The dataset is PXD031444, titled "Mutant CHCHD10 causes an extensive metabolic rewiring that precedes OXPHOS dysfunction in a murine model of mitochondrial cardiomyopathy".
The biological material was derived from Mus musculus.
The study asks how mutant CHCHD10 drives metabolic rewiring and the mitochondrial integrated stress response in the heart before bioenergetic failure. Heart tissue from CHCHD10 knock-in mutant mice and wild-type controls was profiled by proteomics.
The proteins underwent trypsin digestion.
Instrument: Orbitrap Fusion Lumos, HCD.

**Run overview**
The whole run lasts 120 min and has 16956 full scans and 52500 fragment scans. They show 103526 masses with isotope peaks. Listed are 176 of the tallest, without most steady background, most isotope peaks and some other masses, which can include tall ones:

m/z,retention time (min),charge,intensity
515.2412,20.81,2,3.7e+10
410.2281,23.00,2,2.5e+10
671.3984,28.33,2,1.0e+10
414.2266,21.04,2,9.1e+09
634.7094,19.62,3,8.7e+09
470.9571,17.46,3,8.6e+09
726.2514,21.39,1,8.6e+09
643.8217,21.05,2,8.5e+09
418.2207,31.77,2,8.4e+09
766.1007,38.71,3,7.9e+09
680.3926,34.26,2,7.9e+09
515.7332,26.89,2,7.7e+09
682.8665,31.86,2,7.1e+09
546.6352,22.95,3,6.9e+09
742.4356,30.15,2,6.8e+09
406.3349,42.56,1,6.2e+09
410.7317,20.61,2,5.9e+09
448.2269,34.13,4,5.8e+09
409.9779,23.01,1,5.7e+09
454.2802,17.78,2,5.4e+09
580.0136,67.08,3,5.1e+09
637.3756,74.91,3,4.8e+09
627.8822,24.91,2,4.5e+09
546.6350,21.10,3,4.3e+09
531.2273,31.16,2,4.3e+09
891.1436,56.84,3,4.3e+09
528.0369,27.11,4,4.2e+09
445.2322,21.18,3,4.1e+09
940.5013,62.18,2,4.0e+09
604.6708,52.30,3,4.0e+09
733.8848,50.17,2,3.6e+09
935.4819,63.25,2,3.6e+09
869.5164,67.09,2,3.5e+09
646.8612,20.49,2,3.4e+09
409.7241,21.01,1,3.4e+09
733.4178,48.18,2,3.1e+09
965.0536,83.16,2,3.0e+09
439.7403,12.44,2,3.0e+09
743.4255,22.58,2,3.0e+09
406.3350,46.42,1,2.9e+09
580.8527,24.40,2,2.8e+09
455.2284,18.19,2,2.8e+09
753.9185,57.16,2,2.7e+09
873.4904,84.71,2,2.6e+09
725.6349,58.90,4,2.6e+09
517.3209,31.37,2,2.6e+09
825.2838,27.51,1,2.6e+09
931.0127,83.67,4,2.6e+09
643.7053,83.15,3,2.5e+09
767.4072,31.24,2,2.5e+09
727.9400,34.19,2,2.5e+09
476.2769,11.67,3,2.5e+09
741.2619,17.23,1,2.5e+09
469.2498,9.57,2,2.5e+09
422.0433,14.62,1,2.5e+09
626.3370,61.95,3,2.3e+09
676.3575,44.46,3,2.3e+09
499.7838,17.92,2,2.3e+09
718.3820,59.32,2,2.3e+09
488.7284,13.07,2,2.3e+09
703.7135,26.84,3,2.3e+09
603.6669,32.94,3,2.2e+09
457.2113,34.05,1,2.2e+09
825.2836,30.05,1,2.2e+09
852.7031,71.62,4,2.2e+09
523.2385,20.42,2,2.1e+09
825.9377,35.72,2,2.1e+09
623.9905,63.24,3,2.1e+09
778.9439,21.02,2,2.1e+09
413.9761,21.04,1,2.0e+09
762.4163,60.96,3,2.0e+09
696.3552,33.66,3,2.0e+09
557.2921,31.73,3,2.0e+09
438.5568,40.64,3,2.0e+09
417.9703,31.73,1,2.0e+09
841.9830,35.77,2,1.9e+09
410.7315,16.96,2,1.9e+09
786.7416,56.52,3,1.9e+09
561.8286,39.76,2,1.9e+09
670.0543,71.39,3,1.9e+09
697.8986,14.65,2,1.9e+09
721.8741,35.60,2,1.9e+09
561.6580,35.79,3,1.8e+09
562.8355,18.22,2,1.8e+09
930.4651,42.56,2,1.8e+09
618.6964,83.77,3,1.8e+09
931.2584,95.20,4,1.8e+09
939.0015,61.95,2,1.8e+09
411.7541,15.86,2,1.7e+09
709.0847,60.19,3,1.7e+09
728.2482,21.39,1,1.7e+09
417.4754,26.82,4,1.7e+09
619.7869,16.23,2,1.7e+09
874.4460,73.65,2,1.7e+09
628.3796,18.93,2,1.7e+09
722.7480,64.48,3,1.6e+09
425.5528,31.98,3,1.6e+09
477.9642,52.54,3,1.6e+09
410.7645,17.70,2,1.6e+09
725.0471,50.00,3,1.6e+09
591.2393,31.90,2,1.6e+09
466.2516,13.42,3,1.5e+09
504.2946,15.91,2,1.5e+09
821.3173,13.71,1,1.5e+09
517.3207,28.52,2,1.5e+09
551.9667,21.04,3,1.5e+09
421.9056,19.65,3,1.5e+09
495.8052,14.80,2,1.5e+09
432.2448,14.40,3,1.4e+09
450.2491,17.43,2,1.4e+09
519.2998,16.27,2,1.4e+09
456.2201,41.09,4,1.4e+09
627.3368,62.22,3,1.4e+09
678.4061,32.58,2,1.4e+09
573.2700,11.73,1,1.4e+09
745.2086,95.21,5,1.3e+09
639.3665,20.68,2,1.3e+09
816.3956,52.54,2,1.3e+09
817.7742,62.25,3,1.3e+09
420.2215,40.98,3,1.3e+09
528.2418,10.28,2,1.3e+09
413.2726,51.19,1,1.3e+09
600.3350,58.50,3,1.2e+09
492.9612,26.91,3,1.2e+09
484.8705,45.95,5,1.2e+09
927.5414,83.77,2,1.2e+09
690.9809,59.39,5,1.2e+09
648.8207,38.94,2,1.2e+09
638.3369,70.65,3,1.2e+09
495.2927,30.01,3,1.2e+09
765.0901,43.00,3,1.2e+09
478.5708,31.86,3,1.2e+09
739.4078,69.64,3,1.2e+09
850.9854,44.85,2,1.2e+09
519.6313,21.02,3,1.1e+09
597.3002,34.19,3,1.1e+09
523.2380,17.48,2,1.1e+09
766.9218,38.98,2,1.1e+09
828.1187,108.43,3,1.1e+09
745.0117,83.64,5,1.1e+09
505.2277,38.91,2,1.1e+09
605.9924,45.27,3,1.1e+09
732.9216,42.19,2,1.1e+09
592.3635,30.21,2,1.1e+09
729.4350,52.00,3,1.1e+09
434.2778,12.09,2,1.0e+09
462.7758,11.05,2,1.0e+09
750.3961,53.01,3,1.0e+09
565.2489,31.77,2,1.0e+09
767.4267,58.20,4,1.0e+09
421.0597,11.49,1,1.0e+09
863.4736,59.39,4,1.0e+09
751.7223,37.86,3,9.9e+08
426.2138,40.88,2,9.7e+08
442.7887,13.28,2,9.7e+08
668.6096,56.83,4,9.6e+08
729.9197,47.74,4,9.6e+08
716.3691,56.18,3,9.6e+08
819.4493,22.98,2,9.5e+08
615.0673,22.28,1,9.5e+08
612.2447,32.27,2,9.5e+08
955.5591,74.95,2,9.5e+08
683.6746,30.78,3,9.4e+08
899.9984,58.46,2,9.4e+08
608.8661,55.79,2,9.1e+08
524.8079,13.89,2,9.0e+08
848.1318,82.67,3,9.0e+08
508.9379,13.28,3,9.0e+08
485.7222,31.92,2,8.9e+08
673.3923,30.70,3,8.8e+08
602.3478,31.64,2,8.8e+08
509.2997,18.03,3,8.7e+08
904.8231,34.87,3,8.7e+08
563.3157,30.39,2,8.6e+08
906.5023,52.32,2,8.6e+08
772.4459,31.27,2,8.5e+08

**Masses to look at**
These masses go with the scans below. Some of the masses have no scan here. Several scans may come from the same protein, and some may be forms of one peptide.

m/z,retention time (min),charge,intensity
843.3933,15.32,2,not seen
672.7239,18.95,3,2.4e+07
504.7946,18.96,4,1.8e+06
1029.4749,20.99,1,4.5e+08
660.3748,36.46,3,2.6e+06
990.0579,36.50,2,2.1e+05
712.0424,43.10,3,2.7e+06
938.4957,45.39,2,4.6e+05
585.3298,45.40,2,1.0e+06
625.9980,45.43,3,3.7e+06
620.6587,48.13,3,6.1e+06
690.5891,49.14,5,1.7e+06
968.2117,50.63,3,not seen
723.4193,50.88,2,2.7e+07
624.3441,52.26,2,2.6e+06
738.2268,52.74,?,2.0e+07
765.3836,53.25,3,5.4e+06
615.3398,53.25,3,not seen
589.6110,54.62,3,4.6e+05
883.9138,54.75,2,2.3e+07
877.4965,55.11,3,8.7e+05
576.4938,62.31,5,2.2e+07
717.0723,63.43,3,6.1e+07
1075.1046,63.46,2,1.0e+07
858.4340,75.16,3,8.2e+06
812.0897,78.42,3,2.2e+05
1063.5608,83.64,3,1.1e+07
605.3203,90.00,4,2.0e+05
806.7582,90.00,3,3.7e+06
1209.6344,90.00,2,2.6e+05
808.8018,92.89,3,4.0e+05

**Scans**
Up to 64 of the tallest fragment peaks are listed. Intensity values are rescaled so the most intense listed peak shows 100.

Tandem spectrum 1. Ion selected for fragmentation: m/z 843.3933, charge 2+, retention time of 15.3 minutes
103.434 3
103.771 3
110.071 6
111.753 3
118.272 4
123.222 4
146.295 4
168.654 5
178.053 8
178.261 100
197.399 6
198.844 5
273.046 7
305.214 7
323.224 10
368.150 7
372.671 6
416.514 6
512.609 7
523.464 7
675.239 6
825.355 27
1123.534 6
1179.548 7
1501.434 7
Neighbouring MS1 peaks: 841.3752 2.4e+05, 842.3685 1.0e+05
Peak annotations: -
Assignment: unidentified

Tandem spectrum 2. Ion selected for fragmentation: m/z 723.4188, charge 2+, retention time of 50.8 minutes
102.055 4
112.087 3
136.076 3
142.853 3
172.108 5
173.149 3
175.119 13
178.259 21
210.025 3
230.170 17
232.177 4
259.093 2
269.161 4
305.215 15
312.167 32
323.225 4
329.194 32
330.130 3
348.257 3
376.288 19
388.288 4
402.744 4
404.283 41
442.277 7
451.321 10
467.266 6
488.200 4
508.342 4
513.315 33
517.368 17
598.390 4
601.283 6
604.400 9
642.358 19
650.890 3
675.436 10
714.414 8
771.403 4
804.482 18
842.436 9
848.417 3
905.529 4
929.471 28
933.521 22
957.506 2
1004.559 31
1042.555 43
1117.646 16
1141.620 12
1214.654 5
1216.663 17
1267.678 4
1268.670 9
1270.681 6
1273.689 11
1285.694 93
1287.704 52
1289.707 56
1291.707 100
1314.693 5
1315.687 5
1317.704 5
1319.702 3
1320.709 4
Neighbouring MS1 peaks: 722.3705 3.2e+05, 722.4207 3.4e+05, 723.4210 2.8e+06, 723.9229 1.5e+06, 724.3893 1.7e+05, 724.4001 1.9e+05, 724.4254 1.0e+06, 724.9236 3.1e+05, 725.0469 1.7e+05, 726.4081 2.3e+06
Peak annotations:
m/z 175.119: y1 +R
m/z 329.194: y3 +PG
m/z 442.277: y4 +L
m/z 513.315: y5 +A
m/z 642.358: y6 +E
m/z 771.403: y7 +E
m/z 842.436: y8 +A
m/z 929.471: y9 +S
m/z 1042.555: y10 +I
m/z 404.283: b1 +(+304.21)-V
m/z 517.368: b2 +I
m/z 604.400: b3 +S
m/z 675.436: b4 +A
m/z 804.482: b5 +E
m/z 933.521: b6 +E
m/z 1004.559: b7 +A
m/z 1117.646: b8 +L
m/z 312.167: y3-NH3
m/z 376.288: a1
m/z 905.529: a6
m/z 714.414: p-H2O++
m/z 259.093: EE internal
m/z 330.130: AEE internal
m/z 102.055: immonium E
m/z 112.087: immonium R-NH3
m/z 305.215: tag ion
Assignment: (+304.21)-VISAEEALPGR (almost certain, 99%)
Source protein: Mitochondrial peptide methionine sulfoxide reductase (Msra, Q9D6Y7)

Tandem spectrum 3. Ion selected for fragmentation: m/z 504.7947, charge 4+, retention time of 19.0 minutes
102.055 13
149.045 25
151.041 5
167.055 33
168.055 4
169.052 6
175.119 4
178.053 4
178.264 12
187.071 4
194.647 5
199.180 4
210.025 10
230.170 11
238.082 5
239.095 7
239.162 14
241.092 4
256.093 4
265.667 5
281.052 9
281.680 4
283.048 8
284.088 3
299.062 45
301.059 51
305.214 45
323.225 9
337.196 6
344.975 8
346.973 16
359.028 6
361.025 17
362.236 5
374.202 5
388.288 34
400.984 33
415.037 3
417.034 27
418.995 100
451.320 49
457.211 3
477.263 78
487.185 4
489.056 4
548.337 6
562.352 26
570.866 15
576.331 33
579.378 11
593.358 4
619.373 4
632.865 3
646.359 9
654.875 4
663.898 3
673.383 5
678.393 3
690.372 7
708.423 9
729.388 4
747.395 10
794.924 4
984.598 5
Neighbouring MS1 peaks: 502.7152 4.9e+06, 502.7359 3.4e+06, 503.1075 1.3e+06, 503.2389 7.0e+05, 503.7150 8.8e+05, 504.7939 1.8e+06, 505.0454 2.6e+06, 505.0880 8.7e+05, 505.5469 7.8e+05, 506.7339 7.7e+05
Peak annotations:
m/z 451.320: y1 +K(+304.21)
m/z 579.378: y2 +Q
m/z 708.423: y3 +E
m/z 570.866: y4++ +K(+304.21)
m/z 663.898: y6++ +GE
m/z 362.236: b1 +(+304.21)-G
m/z 477.263: b2 +D
m/z 576.331: b3 +V
m/z 690.372: b4 +N
m/z 747.395: b5 +G
m/z 654.875: b7++ +EK(+304.21)
m/z 562.352: y2-NH3
m/z 281.680: y2-NH3++
m/z 729.388: b5-H2O
m/z 646.359: b7-NH3++
m/z 548.337: a3
m/z 619.373: GEK(+304.21) internal
m/z 102.055: immonium E
m/z 305.214: tag ion
Assignment: (+304.21)-GDVNGEK(+304.21)EQK(+304.21) (almost certain, 99%)
Source protein: Glutathione peroxidase 3 (Gpx3, P46412)

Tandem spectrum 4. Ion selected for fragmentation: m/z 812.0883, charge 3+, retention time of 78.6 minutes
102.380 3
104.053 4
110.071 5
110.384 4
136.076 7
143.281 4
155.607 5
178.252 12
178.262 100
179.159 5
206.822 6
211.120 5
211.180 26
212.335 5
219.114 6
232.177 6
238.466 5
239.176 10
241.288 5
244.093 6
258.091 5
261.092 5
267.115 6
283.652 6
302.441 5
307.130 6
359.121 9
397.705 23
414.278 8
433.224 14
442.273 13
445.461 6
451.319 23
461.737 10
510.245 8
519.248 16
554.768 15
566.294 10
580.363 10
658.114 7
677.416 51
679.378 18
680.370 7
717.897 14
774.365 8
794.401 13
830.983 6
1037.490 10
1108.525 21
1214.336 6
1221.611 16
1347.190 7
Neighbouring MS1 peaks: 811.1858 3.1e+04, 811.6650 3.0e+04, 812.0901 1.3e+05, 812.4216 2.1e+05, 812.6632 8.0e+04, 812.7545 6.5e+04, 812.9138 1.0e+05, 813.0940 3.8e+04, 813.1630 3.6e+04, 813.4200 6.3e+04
Peak annotations:
m/z 451.319: y1 +K(+304.21)
m/z 580.363: y2 +E
m/z 677.416: y3 +P
m/z 566.294: b2 +(+304.21)-NM(+15.99)
m/z 679.378: b3 +I
m/z 794.401: b4 +D
m/z 1037.490: b7 +AGD
m/z 1108.525: b8 +A
m/z 1221.611: b9 +L
m/z 244.093: DAG internal
m/z 359.121: DAGD internal
m/z 104.053: immonium M
m/z 136.076: immonium Y
Assignment: (+304.21)-NM(+15.99)IDAGDALIYMEPEK(+304.21) (almost certain, 99%)
Source protein: Leucine--tRNA ligase, cytoplasmic (Lars1, Q8BMJ2)

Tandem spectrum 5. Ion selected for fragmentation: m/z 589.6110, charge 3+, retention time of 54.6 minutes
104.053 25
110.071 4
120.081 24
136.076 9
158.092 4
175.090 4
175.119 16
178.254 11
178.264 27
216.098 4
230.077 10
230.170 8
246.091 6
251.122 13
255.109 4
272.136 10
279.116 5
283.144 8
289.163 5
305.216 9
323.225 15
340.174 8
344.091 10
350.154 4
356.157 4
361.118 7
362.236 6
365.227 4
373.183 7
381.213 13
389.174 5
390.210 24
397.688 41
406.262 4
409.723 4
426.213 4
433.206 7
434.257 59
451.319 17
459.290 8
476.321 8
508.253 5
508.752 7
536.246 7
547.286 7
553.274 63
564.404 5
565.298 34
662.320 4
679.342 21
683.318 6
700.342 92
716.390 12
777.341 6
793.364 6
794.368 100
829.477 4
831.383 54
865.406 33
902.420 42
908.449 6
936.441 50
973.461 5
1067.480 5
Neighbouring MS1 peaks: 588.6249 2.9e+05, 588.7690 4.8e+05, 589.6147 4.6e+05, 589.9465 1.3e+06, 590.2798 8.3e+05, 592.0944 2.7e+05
Peak annotations:
m/z 175.119: y1 +R
m/z 289.163: y2 +N
m/z 390.210: y3 +T
m/z 553.274: y4 +Y
m/z 700.342: y5 +F
m/z 831.383: y6 +M
m/z 902.420: y7 +A
m/z 973.461: y8 +A
m/z 434.257: b1 +(+304.21)-E
m/z 565.298: b2 +M
m/z 679.342: b3 +N
m/z 794.368: b4 +D
m/z 865.406: b5 +A
m/z 936.441: b6 +A
m/z 1067.480: b7 +M
m/z 158.092: y1-NH3
m/z 272.136: y2-NH3
m/z 373.183: y3-NH3
m/z 536.246: y4-NH3
m/z 683.318: y5-NH3
m/z 547.286: b2-H2O
m/z 662.320: b3-NH3
m/z 777.341: b4-NH3
m/z 406.262: a1
m/z 908.449: a6
m/z 216.098: TN internal
m/z 230.077: ND internal
m/z 246.091: MN internal
m/z 251.122: MF-CO internal
m/z 279.116: MF internal
m/z 350.154: AMF internal
m/z 361.118: MND internal
m/z 104.053: immonium M
m/z 120.081: immonium F
m/z 136.076: immonium Y
m/z 305.216: tag ion
Assignment: (+304.21)-EMNDAAMFYTNR (almost certain, 99%)
Source protein: Adenylyl cyclase-associated protein 1 (Cap1, P40124)

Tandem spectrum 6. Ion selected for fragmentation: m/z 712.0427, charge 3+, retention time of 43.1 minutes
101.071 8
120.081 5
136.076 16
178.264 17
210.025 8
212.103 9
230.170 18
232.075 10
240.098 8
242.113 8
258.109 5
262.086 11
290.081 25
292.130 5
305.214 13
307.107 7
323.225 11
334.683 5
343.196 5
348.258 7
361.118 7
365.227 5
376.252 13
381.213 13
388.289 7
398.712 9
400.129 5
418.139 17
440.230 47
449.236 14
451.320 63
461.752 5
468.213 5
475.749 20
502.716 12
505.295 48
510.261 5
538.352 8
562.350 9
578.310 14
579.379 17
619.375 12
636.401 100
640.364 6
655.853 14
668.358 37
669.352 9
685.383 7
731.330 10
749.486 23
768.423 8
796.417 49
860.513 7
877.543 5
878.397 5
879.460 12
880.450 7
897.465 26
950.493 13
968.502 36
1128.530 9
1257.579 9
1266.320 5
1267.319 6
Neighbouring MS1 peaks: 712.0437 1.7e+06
Peak annotations:
m/z 451.320: y1 +K(+304.21)
m/z 579.379: y2 +Q
m/z 636.401: y3 +G
m/z 749.486: y4 +L
m/z 877.543: y5 +Q
m/z 376.252: b1 +(+304.21)-A
m/z 505.295: b2 +E
m/z 668.358: b3 +Y
m/z 796.417: b4 +Q
m/z 897.465: b5 +T
m/z 968.502: b6 +A
m/z 1128.530: b7 +C(+57.02)
m/z 1257.579: b8 +E
m/z 562.350: y2-NH3
m/z 619.375: y3-NH3
m/z 860.513: y5-NH3
m/z 879.460: b5-H2O
m/z 950.493: b6-H2O
m/z 348.258: a1
m/z 640.364: a3
m/z 768.423: a4
m/z 232.075: AC(+57.02) internal
m/z 240.098: EQ-H2O internal
m/z 258.109: EQ internal
m/z 262.086: C(+57.02)E-CO internal
m/z 290.081: C(+57.02)E internal
m/z 292.130: YQ internal
m/z 361.118: AC(+57.02)E internal
m/z 400.129: C(+57.02)EQ-H2O internal
m/z 418.139: C(+57.02)EQ internal
m/z 101.071: immonium Q
m/z 136.076: immonium Y
m/z 305.214: tag ion
Assignment: (+304.21)-AEYQTAC(+57.02)EQLGQK(+304.21) (almost certain, 99%)
Source protein: Extracellular sulfatase Sulf-2 (Sulf2, Q8CFG0)

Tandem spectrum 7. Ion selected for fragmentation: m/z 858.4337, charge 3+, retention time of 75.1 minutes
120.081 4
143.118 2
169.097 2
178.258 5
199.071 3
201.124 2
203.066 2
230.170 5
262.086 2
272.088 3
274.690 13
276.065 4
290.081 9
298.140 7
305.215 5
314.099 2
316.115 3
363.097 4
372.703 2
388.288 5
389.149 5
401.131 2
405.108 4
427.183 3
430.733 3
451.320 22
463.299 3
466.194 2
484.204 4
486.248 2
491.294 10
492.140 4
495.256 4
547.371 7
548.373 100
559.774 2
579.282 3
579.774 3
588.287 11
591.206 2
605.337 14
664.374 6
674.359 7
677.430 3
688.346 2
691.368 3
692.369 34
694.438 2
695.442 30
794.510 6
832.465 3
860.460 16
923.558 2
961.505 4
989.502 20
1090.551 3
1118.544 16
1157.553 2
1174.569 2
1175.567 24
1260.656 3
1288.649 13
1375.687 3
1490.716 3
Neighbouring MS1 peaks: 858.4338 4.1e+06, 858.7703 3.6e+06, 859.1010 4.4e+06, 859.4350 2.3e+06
Peak annotations:
m/z 451.320: y1 +K(+304.21)
m/z 548.373: y2 +P
m/z 274.690: y2++
m/z 695.442: y3 +F
m/z 794.510: y4 +V
m/z 923.558: y5 +E
m/z 491.294: b1 +(+304.21)-W
m/z 605.337: b2 +N
m/z 692.369: b3 +S
m/z 860.460: b5 +PA
m/z 989.502: b6 +E
m/z 1118.544: b7 +E
m/z 1175.567: b8 +G
m/z 1288.649: b9 +L
m/z 1375.687: b10 +S
m/z 1490.716: b11 +D
m/z 677.430: y3-H2O
m/z 674.359: b3-H2O
m/z 1157.553: b8-H2O
m/z 463.299: a1
m/z 664.374: a3
m/z 832.465: a5
m/z 961.505: a6
m/z 1090.551: a7
m/z 1260.656: a9
m/z 169.097: PA internal
m/z 201.124: LS internal
m/z 203.066: SD internal
m/z 262.086: C(+57.02)E-CO internal
m/z 276.065: DC(+57.02) internal
m/z 290.081: C(+57.02)E internal
m/z 298.140: PAE internal
m/z 316.115: EEG internal
m/z 363.097: SDC(+57.02) internal
m/z 389.149: C(+57.02)EV internal
m/z 405.108: DC(+57.02)E internal
m/z 427.183: PAEE internal
m/z 484.204: PAEEG internal
m/z 492.140: SDC(+57.02)E internal
m/z 120.081: immonium F
m/z 305.215: tag ion
Assignment: (+304.21)-WNSPAEEGLSDC(+57.02)EVFPK(+304.21) (almost certain, 99%)
Source protein: Heat shock 70 kDa protein 4 (Hspa4, Q61316)

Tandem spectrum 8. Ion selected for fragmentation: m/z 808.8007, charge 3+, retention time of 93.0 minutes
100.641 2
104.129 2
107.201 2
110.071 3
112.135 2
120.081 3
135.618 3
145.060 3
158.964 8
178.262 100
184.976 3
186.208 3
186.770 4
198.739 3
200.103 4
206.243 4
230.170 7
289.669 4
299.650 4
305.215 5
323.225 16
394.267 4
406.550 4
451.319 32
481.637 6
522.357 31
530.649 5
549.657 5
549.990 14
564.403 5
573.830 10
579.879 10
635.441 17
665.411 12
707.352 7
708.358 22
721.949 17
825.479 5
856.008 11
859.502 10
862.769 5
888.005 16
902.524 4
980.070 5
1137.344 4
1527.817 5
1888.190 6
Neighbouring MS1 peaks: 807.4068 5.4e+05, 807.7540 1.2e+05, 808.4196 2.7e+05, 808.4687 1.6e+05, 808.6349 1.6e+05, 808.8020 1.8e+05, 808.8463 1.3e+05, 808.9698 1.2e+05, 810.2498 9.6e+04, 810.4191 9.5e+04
Peak annotations: -
Assignment: none found

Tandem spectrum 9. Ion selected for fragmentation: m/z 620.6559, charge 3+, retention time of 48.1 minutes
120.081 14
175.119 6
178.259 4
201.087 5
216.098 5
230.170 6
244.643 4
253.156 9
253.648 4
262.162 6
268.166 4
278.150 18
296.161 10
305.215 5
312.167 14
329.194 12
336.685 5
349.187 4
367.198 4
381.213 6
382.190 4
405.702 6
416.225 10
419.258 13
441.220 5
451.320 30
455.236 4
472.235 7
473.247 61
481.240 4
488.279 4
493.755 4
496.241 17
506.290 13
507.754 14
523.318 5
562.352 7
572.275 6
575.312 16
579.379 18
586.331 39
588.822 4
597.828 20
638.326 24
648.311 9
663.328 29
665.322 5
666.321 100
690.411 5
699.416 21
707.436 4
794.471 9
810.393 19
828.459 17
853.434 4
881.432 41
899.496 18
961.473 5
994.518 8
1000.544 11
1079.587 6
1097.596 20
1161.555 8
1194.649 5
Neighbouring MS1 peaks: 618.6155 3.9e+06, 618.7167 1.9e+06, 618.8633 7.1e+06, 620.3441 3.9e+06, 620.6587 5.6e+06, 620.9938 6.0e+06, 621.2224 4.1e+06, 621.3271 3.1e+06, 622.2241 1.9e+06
Peak annotations:
m/z 175.119: y1 +R
m/z 329.194: y3 +PG
m/z 416.225: y4 +S
m/z 473.247: y5 +G
m/z 586.331: y6 +L
m/z 699.416: y7 +L
m/z 828.459: y8 +E
m/z 899.496: y9 +A
m/z 1000.544: y10 +T
m/z 1097.596: y11 +P
m/z 1194.649: y12 +P
m/z 597.828: y12++
m/z 481.240: y14+++ +SC(+57.02)
m/z 419.258: b1 +(+304.21)-N
m/z 506.290: b2 +S
m/z 666.321: b3 +C(+57.02)
m/z 961.473: b6 +PPT
m/z 1161.555: b8 +AE
m/z 312.167: y3-NH3
m/z 455.236: y5-H2O
m/z 1079.587: y11-H2O
m/z 588.822: y12-H2O++
m/z 488.279: b2-H2O
m/z 648.311: b3-H2O
m/z 638.326: a3
m/z 201.087: AE internal
m/z 278.150: PPT-H2O internal
m/z 296.161: PPT internal
m/z 367.198: PPTA internal
m/z 496.241: PPTAE internal
m/z 305.215: tag ion
Assignment: (+304.21)-NSC(+57.02)PPTAELLGSPGR (highly likely, 90%)
Source protein: Glutathione peroxidase 3 (Gpx3, P46412)
Likely co-fragmented peptide: (+304.21)-QDDFALASQQK(+304.21)/3 at m/z 620.34, with y1 451.320, y2 579.379, b3 663.328, y3 707.436, y4 794.471, b4 810.393, b5 881.432, b6 994.518

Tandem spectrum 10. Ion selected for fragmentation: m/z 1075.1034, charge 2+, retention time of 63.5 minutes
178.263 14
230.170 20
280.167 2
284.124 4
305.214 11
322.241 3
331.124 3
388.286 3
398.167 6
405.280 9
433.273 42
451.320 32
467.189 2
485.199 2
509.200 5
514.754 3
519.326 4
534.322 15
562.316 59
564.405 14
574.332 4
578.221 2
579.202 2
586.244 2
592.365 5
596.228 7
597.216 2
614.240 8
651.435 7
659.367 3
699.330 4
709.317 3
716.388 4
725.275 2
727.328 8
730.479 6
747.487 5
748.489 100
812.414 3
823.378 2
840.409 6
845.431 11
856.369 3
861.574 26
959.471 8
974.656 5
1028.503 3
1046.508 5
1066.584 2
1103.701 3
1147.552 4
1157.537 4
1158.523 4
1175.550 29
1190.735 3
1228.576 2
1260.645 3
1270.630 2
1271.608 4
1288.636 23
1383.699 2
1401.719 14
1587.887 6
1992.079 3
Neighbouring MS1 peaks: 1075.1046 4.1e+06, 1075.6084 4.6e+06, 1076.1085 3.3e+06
Peak annotations:
m/z 451.320: y1 +K(+304.21)
m/z 564.405: y2 +L
m/z 651.435: y3 +S
m/z 748.489: y4 +P
m/z 861.574: y5 +L
m/z 974.656: y6 +I
m/z 1103.701: y7 +E
m/z 1190.735: y8 +S
m/z 1587.887: y12
m/z 433.273: b1 +(+304.21)-Q
m/z 562.316: b2 +E
m/z 659.367: b3 +P
m/z 716.388: b4 +G
m/z 845.431: b5 +E
m/z 959.471: b6 +N
m/z 1046.508: b7 +S
m/z 1175.550: b8 +E
m/z 1288.636: b9 +I
m/z 1401.719: b10 +L
m/z 730.479: y4-H2O
m/z 1028.503: b7-H2O
m/z 1157.537: b8-H2O
m/z 1158.523: b8-NH3
m/z 1270.630: b9-H2O
m/z 1271.608: b9-NH3
m/z 1383.699: b10-H2O
m/z 405.280: a1
m/z 534.322: a2
m/z 1147.552: a8
m/z 1260.645: a9
m/z 1066.584: p-NH3++
m/z 284.124: EPG internal
m/z 331.124: ENS internal
m/z 398.167: PGEN internal
m/z 485.199: PGENS internal
m/z 614.240: PGENSE internal
m/z 305.214: tag ion
Assignment: (+304.21)-QEPGENSEILPSLK(+304.21) (almost certain, 99%)
Source protein: Glutathione peroxidase 3 (Gpx3, P46412)

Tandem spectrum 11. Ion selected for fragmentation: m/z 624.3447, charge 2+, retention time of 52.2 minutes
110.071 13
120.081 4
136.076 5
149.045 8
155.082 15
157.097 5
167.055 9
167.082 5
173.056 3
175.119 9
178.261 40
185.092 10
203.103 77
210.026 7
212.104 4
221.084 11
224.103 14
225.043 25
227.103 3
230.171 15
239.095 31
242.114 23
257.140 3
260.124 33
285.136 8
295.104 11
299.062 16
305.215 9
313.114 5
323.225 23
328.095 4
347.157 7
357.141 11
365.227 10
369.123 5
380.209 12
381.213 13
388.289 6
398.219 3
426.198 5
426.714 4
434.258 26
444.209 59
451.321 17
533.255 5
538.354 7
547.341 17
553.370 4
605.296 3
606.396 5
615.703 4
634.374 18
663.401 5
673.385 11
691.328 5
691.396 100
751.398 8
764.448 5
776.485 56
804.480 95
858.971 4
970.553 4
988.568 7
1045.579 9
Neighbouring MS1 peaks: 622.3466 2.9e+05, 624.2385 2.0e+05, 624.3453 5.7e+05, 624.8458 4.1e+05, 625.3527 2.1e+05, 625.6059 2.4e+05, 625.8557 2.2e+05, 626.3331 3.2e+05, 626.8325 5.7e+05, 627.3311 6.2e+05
Peak annotations:
m/z 203.103: y2 +PS
m/z 260.124: y3 +G
m/z 347.157: y4 +S
m/z 444.209: y5 +P
m/z 434.258: b1 +(+304.21)-E
m/z 547.341: b2 +L
m/z 634.374: b3 +S
m/z 691.396: b4 +G
m/z 804.480: b5 +L
m/z 988.568: b7 +PS
m/z 1045.579: b8 +G
m/z 185.092: y2-H2O
m/z 242.114: y3-H2O
m/z 426.198: y5-H2O
m/z 673.385: b4-H2O
m/z 970.553: b7-H2O
m/z 663.401: a4
m/z 776.485: a5
m/z 155.082: GP internal
m/z 305.215: tag ion
Assignment: (+304.21)-ELSGLPSGPS (almost certain, 99%)
Source protein: Adenylyl cyclase-associated protein 1 (Cap1, P40124)

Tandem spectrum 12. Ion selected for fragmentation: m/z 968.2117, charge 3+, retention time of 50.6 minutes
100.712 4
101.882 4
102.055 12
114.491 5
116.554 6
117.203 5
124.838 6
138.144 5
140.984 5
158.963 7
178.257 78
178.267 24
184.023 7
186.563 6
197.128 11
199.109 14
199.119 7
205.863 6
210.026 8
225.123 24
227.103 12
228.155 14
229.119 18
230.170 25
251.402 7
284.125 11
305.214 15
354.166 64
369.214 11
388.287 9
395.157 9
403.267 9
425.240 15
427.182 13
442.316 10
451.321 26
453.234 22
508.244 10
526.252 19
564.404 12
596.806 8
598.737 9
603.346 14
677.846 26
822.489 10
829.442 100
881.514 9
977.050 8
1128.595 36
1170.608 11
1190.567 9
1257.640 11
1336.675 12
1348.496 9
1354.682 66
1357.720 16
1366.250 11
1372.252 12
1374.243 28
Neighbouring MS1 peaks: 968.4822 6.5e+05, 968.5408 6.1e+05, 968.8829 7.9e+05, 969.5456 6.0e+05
Peak annotations: -
Assignment: none found

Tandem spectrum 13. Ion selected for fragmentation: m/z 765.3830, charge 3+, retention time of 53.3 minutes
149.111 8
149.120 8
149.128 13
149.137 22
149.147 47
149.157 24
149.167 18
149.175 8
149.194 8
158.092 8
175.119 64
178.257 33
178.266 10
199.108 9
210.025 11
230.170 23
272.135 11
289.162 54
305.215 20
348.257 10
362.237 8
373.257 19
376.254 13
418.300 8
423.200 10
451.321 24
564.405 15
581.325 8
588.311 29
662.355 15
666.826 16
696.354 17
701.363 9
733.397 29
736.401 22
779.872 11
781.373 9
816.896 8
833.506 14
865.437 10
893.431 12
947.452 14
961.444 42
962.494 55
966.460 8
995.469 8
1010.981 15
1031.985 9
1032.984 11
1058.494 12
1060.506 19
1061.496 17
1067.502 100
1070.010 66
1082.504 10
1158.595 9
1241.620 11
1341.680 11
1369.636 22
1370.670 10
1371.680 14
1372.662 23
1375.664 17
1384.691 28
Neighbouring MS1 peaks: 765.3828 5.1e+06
Peak annotations:
m/z 175.119: y1 +R
m/z 373.257: y3 +VV
m/z 736.401: y6 +FSE
m/z 865.437: y7 +E
m/z 962.494: y8 +P
m/z 588.311: y10++ +GR
m/z 701.363: y12++ +PE
m/z 781.373: y13++ +C(+57.02)
m/z 816.896: y14++ +A
m/z 362.237: b1 +(+304.21)-G
m/z 662.355: b3 +WN
m/z 733.397: b4 +A
m/z 893.431: b5 +C(+57.02)
m/z 666.826: b9++
m/z 779.872: b11++ +PE
m/z 961.444: b14++ +FSE
m/z 1010.981: b15++ +V
m/z 1060.506: b16++ +V
m/z 158.092: y1-NH3
m/z 1158.595: y10-NH3
m/z 1384.691: y12-NH3
m/z 305.215: tag ion
Assignment: (+304.21)-GWNAC(+57.02)PEGRPEFSEVVR (almost certain, 99%)
Source protein: Serine/threonine-protein kinase TNNI3K (Tnni3k, Q5GIG6)

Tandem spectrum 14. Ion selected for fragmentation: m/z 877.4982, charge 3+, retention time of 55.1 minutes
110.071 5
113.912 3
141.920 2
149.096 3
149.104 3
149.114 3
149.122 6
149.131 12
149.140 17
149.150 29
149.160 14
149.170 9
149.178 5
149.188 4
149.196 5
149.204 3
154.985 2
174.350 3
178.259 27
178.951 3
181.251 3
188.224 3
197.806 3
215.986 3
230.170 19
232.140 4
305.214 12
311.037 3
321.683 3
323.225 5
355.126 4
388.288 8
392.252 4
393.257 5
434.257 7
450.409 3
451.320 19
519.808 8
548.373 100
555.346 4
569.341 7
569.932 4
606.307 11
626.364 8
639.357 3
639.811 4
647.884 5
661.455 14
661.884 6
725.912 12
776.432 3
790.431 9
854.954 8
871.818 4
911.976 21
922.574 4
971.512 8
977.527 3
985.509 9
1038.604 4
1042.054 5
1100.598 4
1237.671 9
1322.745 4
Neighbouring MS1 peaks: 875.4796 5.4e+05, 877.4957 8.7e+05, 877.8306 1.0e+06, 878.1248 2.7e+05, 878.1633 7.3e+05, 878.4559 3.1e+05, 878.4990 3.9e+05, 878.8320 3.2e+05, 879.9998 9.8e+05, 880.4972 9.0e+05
Peak annotations:
m/z 451.320: y1 +K(+304.21)
m/z 548.373: y2 +P
m/z 661.455: y3 +L
m/z 922.574: y5 +NF
m/z 434.257: b1 +(+304.21)-E
m/z 606.307: b3 +GD
m/z 1038.604: b4 +K(+304.21)
m/z 519.808: b4++
m/z 569.341: b5++ +V
m/z 626.364: b6++ +N
m/z 1322.745: b7 +A
m/z 661.884: b7++
m/z 725.912: b8++ +Q
m/z 790.431: b9++ +E
m/z 854.954: b10++ +E
m/z 911.976: b11++ +N
m/z 985.509: b12++ +F
m/z 1042.054: b13++ +L
m/z 871.818: p-NH3+++
m/z 305.214: tag ion
Assignment: (+304.21)-EGDK(+304.21)VNAQEENFLPK(+304.21) (highly likely, 90%)
Source protein: Extracellular sulfatase Sulf-2 (Sulf2, Q8CFG0)

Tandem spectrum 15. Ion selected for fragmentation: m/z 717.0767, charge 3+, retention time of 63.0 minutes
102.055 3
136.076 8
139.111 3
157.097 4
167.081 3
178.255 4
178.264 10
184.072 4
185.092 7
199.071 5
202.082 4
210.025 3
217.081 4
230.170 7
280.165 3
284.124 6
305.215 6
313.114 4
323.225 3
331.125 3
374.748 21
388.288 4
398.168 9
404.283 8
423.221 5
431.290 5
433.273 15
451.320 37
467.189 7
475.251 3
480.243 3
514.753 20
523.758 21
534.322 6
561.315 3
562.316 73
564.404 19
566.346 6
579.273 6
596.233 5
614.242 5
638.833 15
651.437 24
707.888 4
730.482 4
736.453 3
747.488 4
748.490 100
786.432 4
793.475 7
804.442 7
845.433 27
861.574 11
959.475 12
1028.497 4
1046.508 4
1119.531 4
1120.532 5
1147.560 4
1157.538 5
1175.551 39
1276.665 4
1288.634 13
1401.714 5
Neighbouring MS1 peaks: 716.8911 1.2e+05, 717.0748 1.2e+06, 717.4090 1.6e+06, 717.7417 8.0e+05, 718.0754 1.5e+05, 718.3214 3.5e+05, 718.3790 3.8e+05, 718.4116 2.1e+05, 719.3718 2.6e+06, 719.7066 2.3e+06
The same neutral mass as scan 10, in a different charge state. Recurring here: that scan's b8, b9, b10, y1, y2, y3, y4 and y5.
Peak annotations:
m/z 451.320: y1 +K(+304.21)
m/z 564.404: y2 +L
m/z 651.437: y3 +S
m/z 748.490: y4 +P
m/z 374.748: y4++
m/z 861.574: y5 +L
m/z 431.290: y5++
m/z 433.273: b1 +(+304.21)-Q
m/z 562.316: b2 +E
m/z 845.433: b5 +PGE
m/z 959.475: b6 +N
m/z 1046.508: b7 +S
m/z 1175.551: b8 +E
m/z 1288.634: b9 +I
m/z 1401.714: b10 +L
m/z 730.482: y4-H2O
m/z 1028.497: b7-H2O
m/z 1157.538: b8-H2O
m/z 534.322: a2
m/z 1147.560: a8
m/z 157.097: PS-CO internal
m/z 167.081: PS-H2O internal
m/z 184.072: NS-H2O internal
m/z 185.092: PS internal
m/z 199.071: SE-H2O internal
m/z 202.082: NS internal
m/z 217.081: SE internal
m/z 284.124: EPG internal
m/z 313.114: ENS-H2O internal
m/z 331.125: ENS internal
m/z 398.168: PGEN internal
m/z 614.242: PGENSE internal
m/z 102.055: immonium E
m/z 305.215: tag ion
Assignment: (+304.21)-QEPGENSEILPSLK(+304.21) (highly likely, 90%)
Source protein: Glutathione peroxidase 3 (Gpx3, P46412)

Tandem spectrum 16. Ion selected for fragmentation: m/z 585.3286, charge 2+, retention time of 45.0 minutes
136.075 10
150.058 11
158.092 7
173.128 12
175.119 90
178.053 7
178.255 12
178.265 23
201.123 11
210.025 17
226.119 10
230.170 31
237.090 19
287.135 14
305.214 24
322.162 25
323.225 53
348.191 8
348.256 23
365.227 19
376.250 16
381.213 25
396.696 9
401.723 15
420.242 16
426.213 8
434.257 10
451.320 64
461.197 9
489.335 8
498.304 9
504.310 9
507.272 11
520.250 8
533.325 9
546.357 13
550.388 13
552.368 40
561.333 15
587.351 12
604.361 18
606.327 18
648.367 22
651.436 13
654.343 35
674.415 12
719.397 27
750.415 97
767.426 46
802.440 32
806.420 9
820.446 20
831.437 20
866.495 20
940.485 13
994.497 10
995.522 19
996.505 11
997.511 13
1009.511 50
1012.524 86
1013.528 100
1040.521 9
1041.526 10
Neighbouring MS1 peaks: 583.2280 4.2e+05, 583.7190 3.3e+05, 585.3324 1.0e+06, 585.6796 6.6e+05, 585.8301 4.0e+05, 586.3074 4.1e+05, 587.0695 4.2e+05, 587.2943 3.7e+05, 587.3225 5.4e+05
Peak annotations:
m/z 175.119: y1 +R
m/z 750.415: y6
m/z 420.242: b1 +(+304.21)-D
m/z 507.272: b2 +S
m/z 654.343: b3 +F
m/z 767.426: b4 +L
m/z 866.495: b5 +V
m/z 158.092: y1-NH3
m/z 287.135: y2-NH3
m/z 498.304: y4-H2O
m/z 348.191: SFL internal
m/z 305.214: tag ion
Assignment: (+304.21)-DSFLVER (almost certain, 99%)
Source protein: Extracellular sulfatase Sulf-2 (Sulf2, Q8CFG0)

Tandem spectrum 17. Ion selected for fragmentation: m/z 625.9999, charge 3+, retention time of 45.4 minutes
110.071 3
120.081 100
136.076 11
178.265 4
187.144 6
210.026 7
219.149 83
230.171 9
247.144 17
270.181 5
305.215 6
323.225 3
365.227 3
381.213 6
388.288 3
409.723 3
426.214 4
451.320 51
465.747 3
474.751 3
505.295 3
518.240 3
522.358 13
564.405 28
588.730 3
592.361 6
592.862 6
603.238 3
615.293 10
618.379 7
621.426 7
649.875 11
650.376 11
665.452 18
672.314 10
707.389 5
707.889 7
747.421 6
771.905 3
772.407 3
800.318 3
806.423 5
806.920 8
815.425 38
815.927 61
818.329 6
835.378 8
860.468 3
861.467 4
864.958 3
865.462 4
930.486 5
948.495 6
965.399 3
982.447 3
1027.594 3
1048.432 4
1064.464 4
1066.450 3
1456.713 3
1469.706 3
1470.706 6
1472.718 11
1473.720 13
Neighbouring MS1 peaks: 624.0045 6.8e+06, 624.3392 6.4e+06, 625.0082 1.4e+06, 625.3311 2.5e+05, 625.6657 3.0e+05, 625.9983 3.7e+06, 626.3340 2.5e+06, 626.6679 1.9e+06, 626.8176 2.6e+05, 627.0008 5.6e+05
Peak annotations:
m/z 451.320: y1 +K(+304.21)
m/z 564.405: y2 +L
m/z 665.452: y3 +T
m/z 592.361: y7++
m/z 649.875: y8++ +D
m/z 707.389: y9++ +D
m/z 771.905: y10++ +E
m/z 815.425: y11++ +S
m/z 864.958: y12++ +V
m/z 247.144: b2 +FV
m/z 1064.464: b9
m/z 806.423: y11-H2O++
m/z 219.149: a2
m/z 120.081: immonium F
m/z 305.215: tag ion
m/z 592.862: y7++ isotope
m/z 650.376: y8++ isotope
m/z 707.889: y9++ isotope
m/z 772.407: y10++ isotope
m/z 806.920: y11-H2O++ isotope
m/z 815.927: y11++ isotope
m/z 865.462: y12++ isotope
Assignment: FVSEDDRNTFTLK(+304.21) (almost certain, 99%)
Source protein: Heat shock 70 kDa protein 4 (Hspa4, Q61316)

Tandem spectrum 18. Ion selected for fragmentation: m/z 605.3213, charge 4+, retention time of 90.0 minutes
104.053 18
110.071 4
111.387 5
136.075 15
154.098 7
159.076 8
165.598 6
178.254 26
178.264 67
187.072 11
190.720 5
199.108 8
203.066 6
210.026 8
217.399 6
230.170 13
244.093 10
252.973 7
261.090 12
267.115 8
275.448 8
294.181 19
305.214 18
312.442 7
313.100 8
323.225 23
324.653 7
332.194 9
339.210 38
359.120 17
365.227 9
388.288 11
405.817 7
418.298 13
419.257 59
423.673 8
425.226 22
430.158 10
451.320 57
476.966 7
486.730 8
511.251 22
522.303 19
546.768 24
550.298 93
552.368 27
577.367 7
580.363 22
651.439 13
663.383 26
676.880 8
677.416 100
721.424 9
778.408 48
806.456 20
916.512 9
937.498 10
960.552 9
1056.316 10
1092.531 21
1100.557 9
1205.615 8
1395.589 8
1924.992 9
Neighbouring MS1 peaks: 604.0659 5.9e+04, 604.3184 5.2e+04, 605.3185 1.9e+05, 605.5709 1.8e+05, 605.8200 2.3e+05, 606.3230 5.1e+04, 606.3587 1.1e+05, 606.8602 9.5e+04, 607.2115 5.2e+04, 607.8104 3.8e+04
Relative to scan 4, this peptide measures about 15.99 Da lighter. The peaks in common include scan 4's y1, y2 and y3. Moved by the same mass: scan 4's b2 to 550.298, b3 to 663.383, b4 to 778.408, b8 to 1092.531, b9 to 1205.615.
Peak annotations:
m/z 451.320: y1 +K(+304.21)
m/z 580.363: y2 +E
m/z 677.416: y3 +P
m/z 339.210: y3++
m/z 806.456: y4 +E
m/z 937.498: y5 +M
m/z 1100.557: y6 +Y
m/z 419.257: b1 +(+304.21)-N
m/z 550.298: b2 +M
m/z 663.383: b3 +I
m/z 778.408: b4 +D
m/z 1092.531: b8
m/z 1205.615: b9 +L
m/z 522.303: a2
m/z 159.076: DA-CO internal
m/z 187.072: DA internal
m/z 244.093: DAG internal
m/z 261.090: ME internal
m/z 359.120: DAGD internal
m/z 104.053: immonium M
m/z 136.075: immonium Y
m/z 305.214: tag ion
Assignment: (+304.21)-NMIDAGDALIYMEPEK(+304.21) (almost certain, 99%)
Source protein: Leucine--tRNA ligase, cytoplasmic (Lars1, Q8BMJ2)

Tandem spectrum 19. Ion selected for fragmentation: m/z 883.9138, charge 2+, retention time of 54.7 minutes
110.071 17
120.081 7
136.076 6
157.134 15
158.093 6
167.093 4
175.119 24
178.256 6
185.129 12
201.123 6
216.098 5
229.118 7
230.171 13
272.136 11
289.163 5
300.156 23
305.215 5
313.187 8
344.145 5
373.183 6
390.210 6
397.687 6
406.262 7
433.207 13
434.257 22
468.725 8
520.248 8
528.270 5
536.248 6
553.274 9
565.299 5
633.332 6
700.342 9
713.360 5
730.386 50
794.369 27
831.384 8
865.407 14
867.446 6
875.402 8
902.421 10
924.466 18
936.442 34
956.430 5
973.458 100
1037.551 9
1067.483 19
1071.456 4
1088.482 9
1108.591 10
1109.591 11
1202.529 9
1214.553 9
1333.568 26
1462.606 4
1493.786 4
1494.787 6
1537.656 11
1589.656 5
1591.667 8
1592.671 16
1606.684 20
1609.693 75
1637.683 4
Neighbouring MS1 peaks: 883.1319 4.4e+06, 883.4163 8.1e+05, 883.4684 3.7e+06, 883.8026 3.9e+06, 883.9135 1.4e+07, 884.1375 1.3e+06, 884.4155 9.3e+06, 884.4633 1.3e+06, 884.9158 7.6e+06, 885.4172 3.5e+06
Same neutral mass as scan 5, in a different charge state and at about the same time. Recurring here: scan 5's y1, y2, y3, y4, y5, y6, y7 and y8.
Peak annotations:
m/z 175.119: y1 +R
m/z 289.163: y2 +N
m/z 390.210: y3 +T
m/z 553.274: y4 +Y
m/z 700.342: y5 +F
m/z 831.384: y6 +M
m/z 902.421: y7 +A
m/z 973.458: y8 +A
m/z 1088.482: y9 +D
m/z 1202.529: y10 +N
m/z 1333.568: y11 +M
m/z 434.257: b1 +(+304.21)-E
m/z 565.299: b2 +M
m/z 794.369: b4 +ND
m/z 865.407: b5 +A
m/z 936.442: b6 +A
m/z 1067.483: b7 +M
m/z 1214.553: b8 +F
m/z 158.093: y1-NH3
m/z 272.136: y2-NH3
m/z 373.183: y3-NH3
m/z 536.248: y4-NH3
m/z 956.430: y8-NH3
m/z 1071.456: y9-NH3
m/z 406.262: a1
m/z 875.402: p-NH3++
m/z 216.098: TN internal
m/z 120.081: immonium F
m/z 136.076: immonium Y
m/z 305.215: tag ion
Assignment: (+304.21)-EMNDAAMFYTNR (almost certain, 99%)
Source protein: Adenylyl cyclase-associated protein 1 (Cap1, P40124)

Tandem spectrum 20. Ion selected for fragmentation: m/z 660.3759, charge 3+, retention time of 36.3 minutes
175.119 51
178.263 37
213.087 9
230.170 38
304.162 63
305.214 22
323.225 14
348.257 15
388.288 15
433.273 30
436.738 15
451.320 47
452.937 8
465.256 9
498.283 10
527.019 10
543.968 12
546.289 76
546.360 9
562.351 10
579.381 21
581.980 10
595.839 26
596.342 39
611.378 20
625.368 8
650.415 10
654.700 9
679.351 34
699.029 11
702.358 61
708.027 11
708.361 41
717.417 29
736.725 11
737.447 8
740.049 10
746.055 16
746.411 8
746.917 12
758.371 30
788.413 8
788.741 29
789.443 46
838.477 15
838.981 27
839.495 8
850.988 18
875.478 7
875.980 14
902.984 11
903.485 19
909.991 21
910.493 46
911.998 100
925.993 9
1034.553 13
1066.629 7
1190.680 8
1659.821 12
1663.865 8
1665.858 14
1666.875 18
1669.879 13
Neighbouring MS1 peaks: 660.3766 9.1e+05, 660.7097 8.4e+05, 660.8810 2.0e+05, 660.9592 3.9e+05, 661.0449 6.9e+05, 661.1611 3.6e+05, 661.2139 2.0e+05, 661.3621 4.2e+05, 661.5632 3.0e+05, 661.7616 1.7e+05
Peak annotations:
m/z 175.119: y1 +R
m/z 304.162: y2 +E
m/z 546.289: y4 +LE
m/z 758.371: y6 +PD
m/z 1190.680: y7 +K(+304.21)
m/z 595.839: y7++
m/z 433.273: b1 +(+304.21)-Q
m/z 546.360: b2 +L
m/z 789.443: b4 +QD
m/z 611.378: b5++ +K(+304.21)
m/z 717.417: b7++ +PD
m/z 838.477: b9++ +LE
m/z 654.700: p-NH3+++
m/z 305.214: tag ion
m/z 838.981: b9++ isotope
Assignment: (+304.21)-QLQDK(+304.21)PDLEER (almost certain, 99%)
Source protein: Calcium-independent phospholipase A2-gamma (Pnpla8, Q8K1N1)

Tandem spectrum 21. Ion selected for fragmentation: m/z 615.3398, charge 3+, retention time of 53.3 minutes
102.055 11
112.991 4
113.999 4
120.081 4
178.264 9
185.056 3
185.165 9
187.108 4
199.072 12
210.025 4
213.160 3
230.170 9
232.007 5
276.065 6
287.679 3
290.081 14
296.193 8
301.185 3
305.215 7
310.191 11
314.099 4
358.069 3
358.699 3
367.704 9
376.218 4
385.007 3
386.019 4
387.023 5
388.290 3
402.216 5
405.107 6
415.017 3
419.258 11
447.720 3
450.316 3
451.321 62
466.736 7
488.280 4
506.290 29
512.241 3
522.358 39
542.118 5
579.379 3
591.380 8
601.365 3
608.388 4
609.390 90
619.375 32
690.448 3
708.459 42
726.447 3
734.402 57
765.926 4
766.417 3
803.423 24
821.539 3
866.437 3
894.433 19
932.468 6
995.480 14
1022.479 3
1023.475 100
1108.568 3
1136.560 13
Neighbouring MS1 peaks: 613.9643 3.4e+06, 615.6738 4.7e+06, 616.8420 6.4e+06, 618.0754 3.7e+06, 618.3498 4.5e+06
Peak annotations:
m/z 451.321: y1 +K(+304.21)
m/z 522.358: y2 +A
m/z 609.390: y3 +S
m/z 708.459: y4 +V
m/z 821.539: y5 +I
m/z 419.258: b1 +(+304.21)-N
m/z 506.290: b2 +S
m/z 619.375: b3 +L
m/z 734.402: b4 +D
m/z 894.433: b5 +C(+57.02)
m/z 1023.475: b6 +E
m/z 1136.560: b7 +I
m/z 296.193: y3-H2O++
m/z 690.448: y4-H2O
m/z 488.280: b2-H2O
m/z 601.365: b3-H2O
m/z 591.380: a3
m/z 866.437: a5
m/z 995.480: a6
m/z 1108.568: a7
m/z 185.165: IV-CO internal
m/z 187.108: VS internal
m/z 213.160: IV internal
m/z 276.065: DC(+57.02) internal
m/z 290.081: C(+57.02)E internal
m/z 405.107: DC(+57.02)E internal
m/z 102.055: immonium E
m/z 305.215: tag ion
Assignment: (+304.21)-NSLDC(+57.02)EIVSAK(+304.21) (almost certain, 99%)
Source protein: Adenylyl cyclase-associated protein 1 (Cap1, P40124)

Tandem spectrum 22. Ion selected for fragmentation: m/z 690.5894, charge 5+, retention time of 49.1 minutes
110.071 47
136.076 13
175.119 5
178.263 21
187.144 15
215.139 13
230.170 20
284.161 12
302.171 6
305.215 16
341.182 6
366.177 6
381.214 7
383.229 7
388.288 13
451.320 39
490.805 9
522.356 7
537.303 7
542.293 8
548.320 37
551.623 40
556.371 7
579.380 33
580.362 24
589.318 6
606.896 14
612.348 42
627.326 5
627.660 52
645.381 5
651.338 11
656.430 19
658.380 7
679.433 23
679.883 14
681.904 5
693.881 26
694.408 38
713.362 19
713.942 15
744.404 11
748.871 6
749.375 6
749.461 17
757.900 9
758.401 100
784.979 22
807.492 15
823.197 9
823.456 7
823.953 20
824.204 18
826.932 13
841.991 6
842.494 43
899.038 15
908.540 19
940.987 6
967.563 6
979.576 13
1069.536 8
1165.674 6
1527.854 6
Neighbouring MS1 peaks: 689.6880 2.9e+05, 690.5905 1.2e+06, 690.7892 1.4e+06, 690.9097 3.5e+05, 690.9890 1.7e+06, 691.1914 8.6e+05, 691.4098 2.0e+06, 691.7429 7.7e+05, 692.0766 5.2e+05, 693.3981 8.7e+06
Peak annotations:
m/z 451.320: y1 +K(+304.21)
m/z 580.362: y2 +E
m/z 679.433: y3 +V
m/z 556.371: y4++ +K(+304.21)
m/z 606.896: y5++ +T
m/z 656.430: y6++ +V
m/z 713.942: y7++ +D
m/z 749.461: y8++ +A
m/z 784.979: y9++ +A
m/z 842.494: y10++ +D
m/z 899.038: y11++ +L
m/z 967.563: y12++ +H
m/z 645.381: y12+++
m/z 490.805: b3++ +(+304.21)-NK(+304.21)E
m/z 548.320: b4++ +D
m/z 612.348: b5++ +Q
m/z 693.881: b6++ +Y
m/z 758.401: b7++ +E
m/z 826.932: b8++ +H
m/z 551.623: b8+++
m/z 589.318: b9+++ +L
m/z 940.987: b10++ +D
m/z 627.660: b10+++
m/z 651.338: b11+++ +A
m/z 1069.536: b13++ +AD
m/z 713.362: b13+++
m/z 366.177: HLD internal
m/z 110.071: immonium H
m/z 136.076: immonium Y
m/z 305.215: tag ion
Assignment: (+304.21)-NK(+304.21)EDQYEHLDAADVTK(+304.21)VEK(+304.21) (almost certain, 99%)
Source protein: Heat shock 70 kDa protein 4 (Hspa4, Q61316)

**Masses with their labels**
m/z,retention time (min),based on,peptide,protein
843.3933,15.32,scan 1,unknown,-
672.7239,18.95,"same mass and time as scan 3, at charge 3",(+304.21)-GDVNGEK(+304.21)EQK(+304.21),Gpx3
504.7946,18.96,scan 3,(+304.21)-GDVNGEK(+304.21)EQK(+304.21),Gpx3
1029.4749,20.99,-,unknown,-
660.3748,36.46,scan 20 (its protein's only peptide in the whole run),(+304.21)-QLQDK(+304.21)PDLEER,Pnpla8 (rests on one peptide)
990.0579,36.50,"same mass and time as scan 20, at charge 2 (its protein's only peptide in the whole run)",(+304.21)-QLQDK(+304.21)PDLEER,Pnpla8 (rests on one peptide)
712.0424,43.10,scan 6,(+304.21)-AEYQTAC(+57.02)EQLGQK(+304.21),Sulf2
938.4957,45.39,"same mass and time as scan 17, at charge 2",FVSEDDRNTFTLK(+304.21),Hspa4
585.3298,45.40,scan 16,(+304.21)-DSFLVER,Sulf2
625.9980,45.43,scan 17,FVSEDDRNTFTLK(+304.21),Hspa4
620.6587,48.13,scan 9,(+304.21)-NSC(+57.02)PPTAELLGSPGR,Gpx3
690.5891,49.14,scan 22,(+304.21)-NK(+304.21)EDQYEHLDAADVTK(+304.21)VEK(+304.21),Hspa4
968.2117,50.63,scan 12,unknown,-
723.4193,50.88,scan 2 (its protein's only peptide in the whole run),(+304.21)-VISAEEALPGR,Msra (rests on one peptide)
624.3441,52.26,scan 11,(+304.21)-ELSGLPSGPS,Cap1
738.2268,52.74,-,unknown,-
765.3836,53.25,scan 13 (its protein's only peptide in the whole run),(+304.21)-GWNAC(+57.02)PEGRPEFSEVVR,Tnni3k (rests on one peptide)
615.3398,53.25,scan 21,(+304.21)-NSLDC(+57.02)EIVSAK(+304.21),Cap1
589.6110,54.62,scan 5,(+304.21)-EMNDAAMFYTNR,Cap1
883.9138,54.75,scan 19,(+304.21)-EMNDAAMFYTNR,Cap1
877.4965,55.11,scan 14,(+304.21)-EGDK(+304.21)VNAQEENFLPK(+304.21),Sulf2
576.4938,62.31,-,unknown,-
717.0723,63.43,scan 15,(+304.21)-QEPGENSEILPSLK(+304.21),Gpx3
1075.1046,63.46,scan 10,(+304.21)-QEPGENSEILPSLK(+304.21),Gpx3
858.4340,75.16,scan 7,(+304.21)-WNSPAEEGLSDC(+57.02)EVFPK(+304.21),Hspa4
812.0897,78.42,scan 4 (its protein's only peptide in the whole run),(+304.21)-NM(+15.99)IDAGDALIYMEPEK(+304.21),Lars1 (rests on one peptide)
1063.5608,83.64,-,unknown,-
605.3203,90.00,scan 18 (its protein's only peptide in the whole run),(+304.21)-NMIDAGDALIYMEPEK(+304.21),Lars1 (rests on one peptide)
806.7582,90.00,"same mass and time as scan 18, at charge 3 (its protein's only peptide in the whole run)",(+304.21)-NMIDAGDALIYMEPEK(+304.21),Lars1 (rests on one peptide)
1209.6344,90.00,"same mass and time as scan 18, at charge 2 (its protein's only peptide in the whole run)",(+304.21)-NMIDAGDALIYMEPEK(+304.21),Lars1 (rests on one peptide)
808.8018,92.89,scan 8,unknown,-

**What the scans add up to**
- Scans 3, 9, 10 and 15: 3 peptides of Glutathione peroxidase 3 (Gpx3, P46412). These scans cover residues 107-120, 138-147 and 154-168 of its 226 residues.
- Scans 5, 11, 19 and 21: 3 peptides of Adenylyl cyclase-associated protein 1 (Cap1, P40124). These scans cover residues 155-166, 215-224 and 422-432 of its 474 residues.
- Scans 6, 14 and 16: 3 peptides of Extracellular sulfatase Sulf-2 (Sulf2, Q8CFG0). These scans cover residues 410-416, 424-438 and 449-461 of its 875 residues.
- Scans 7, 17 and 22: 3 peptides of Heat shock 70 kDa protein 4 (Hspa4, Q61316). These scans cover residues 406-422, 640-652 and 719-737 of its 841 residues.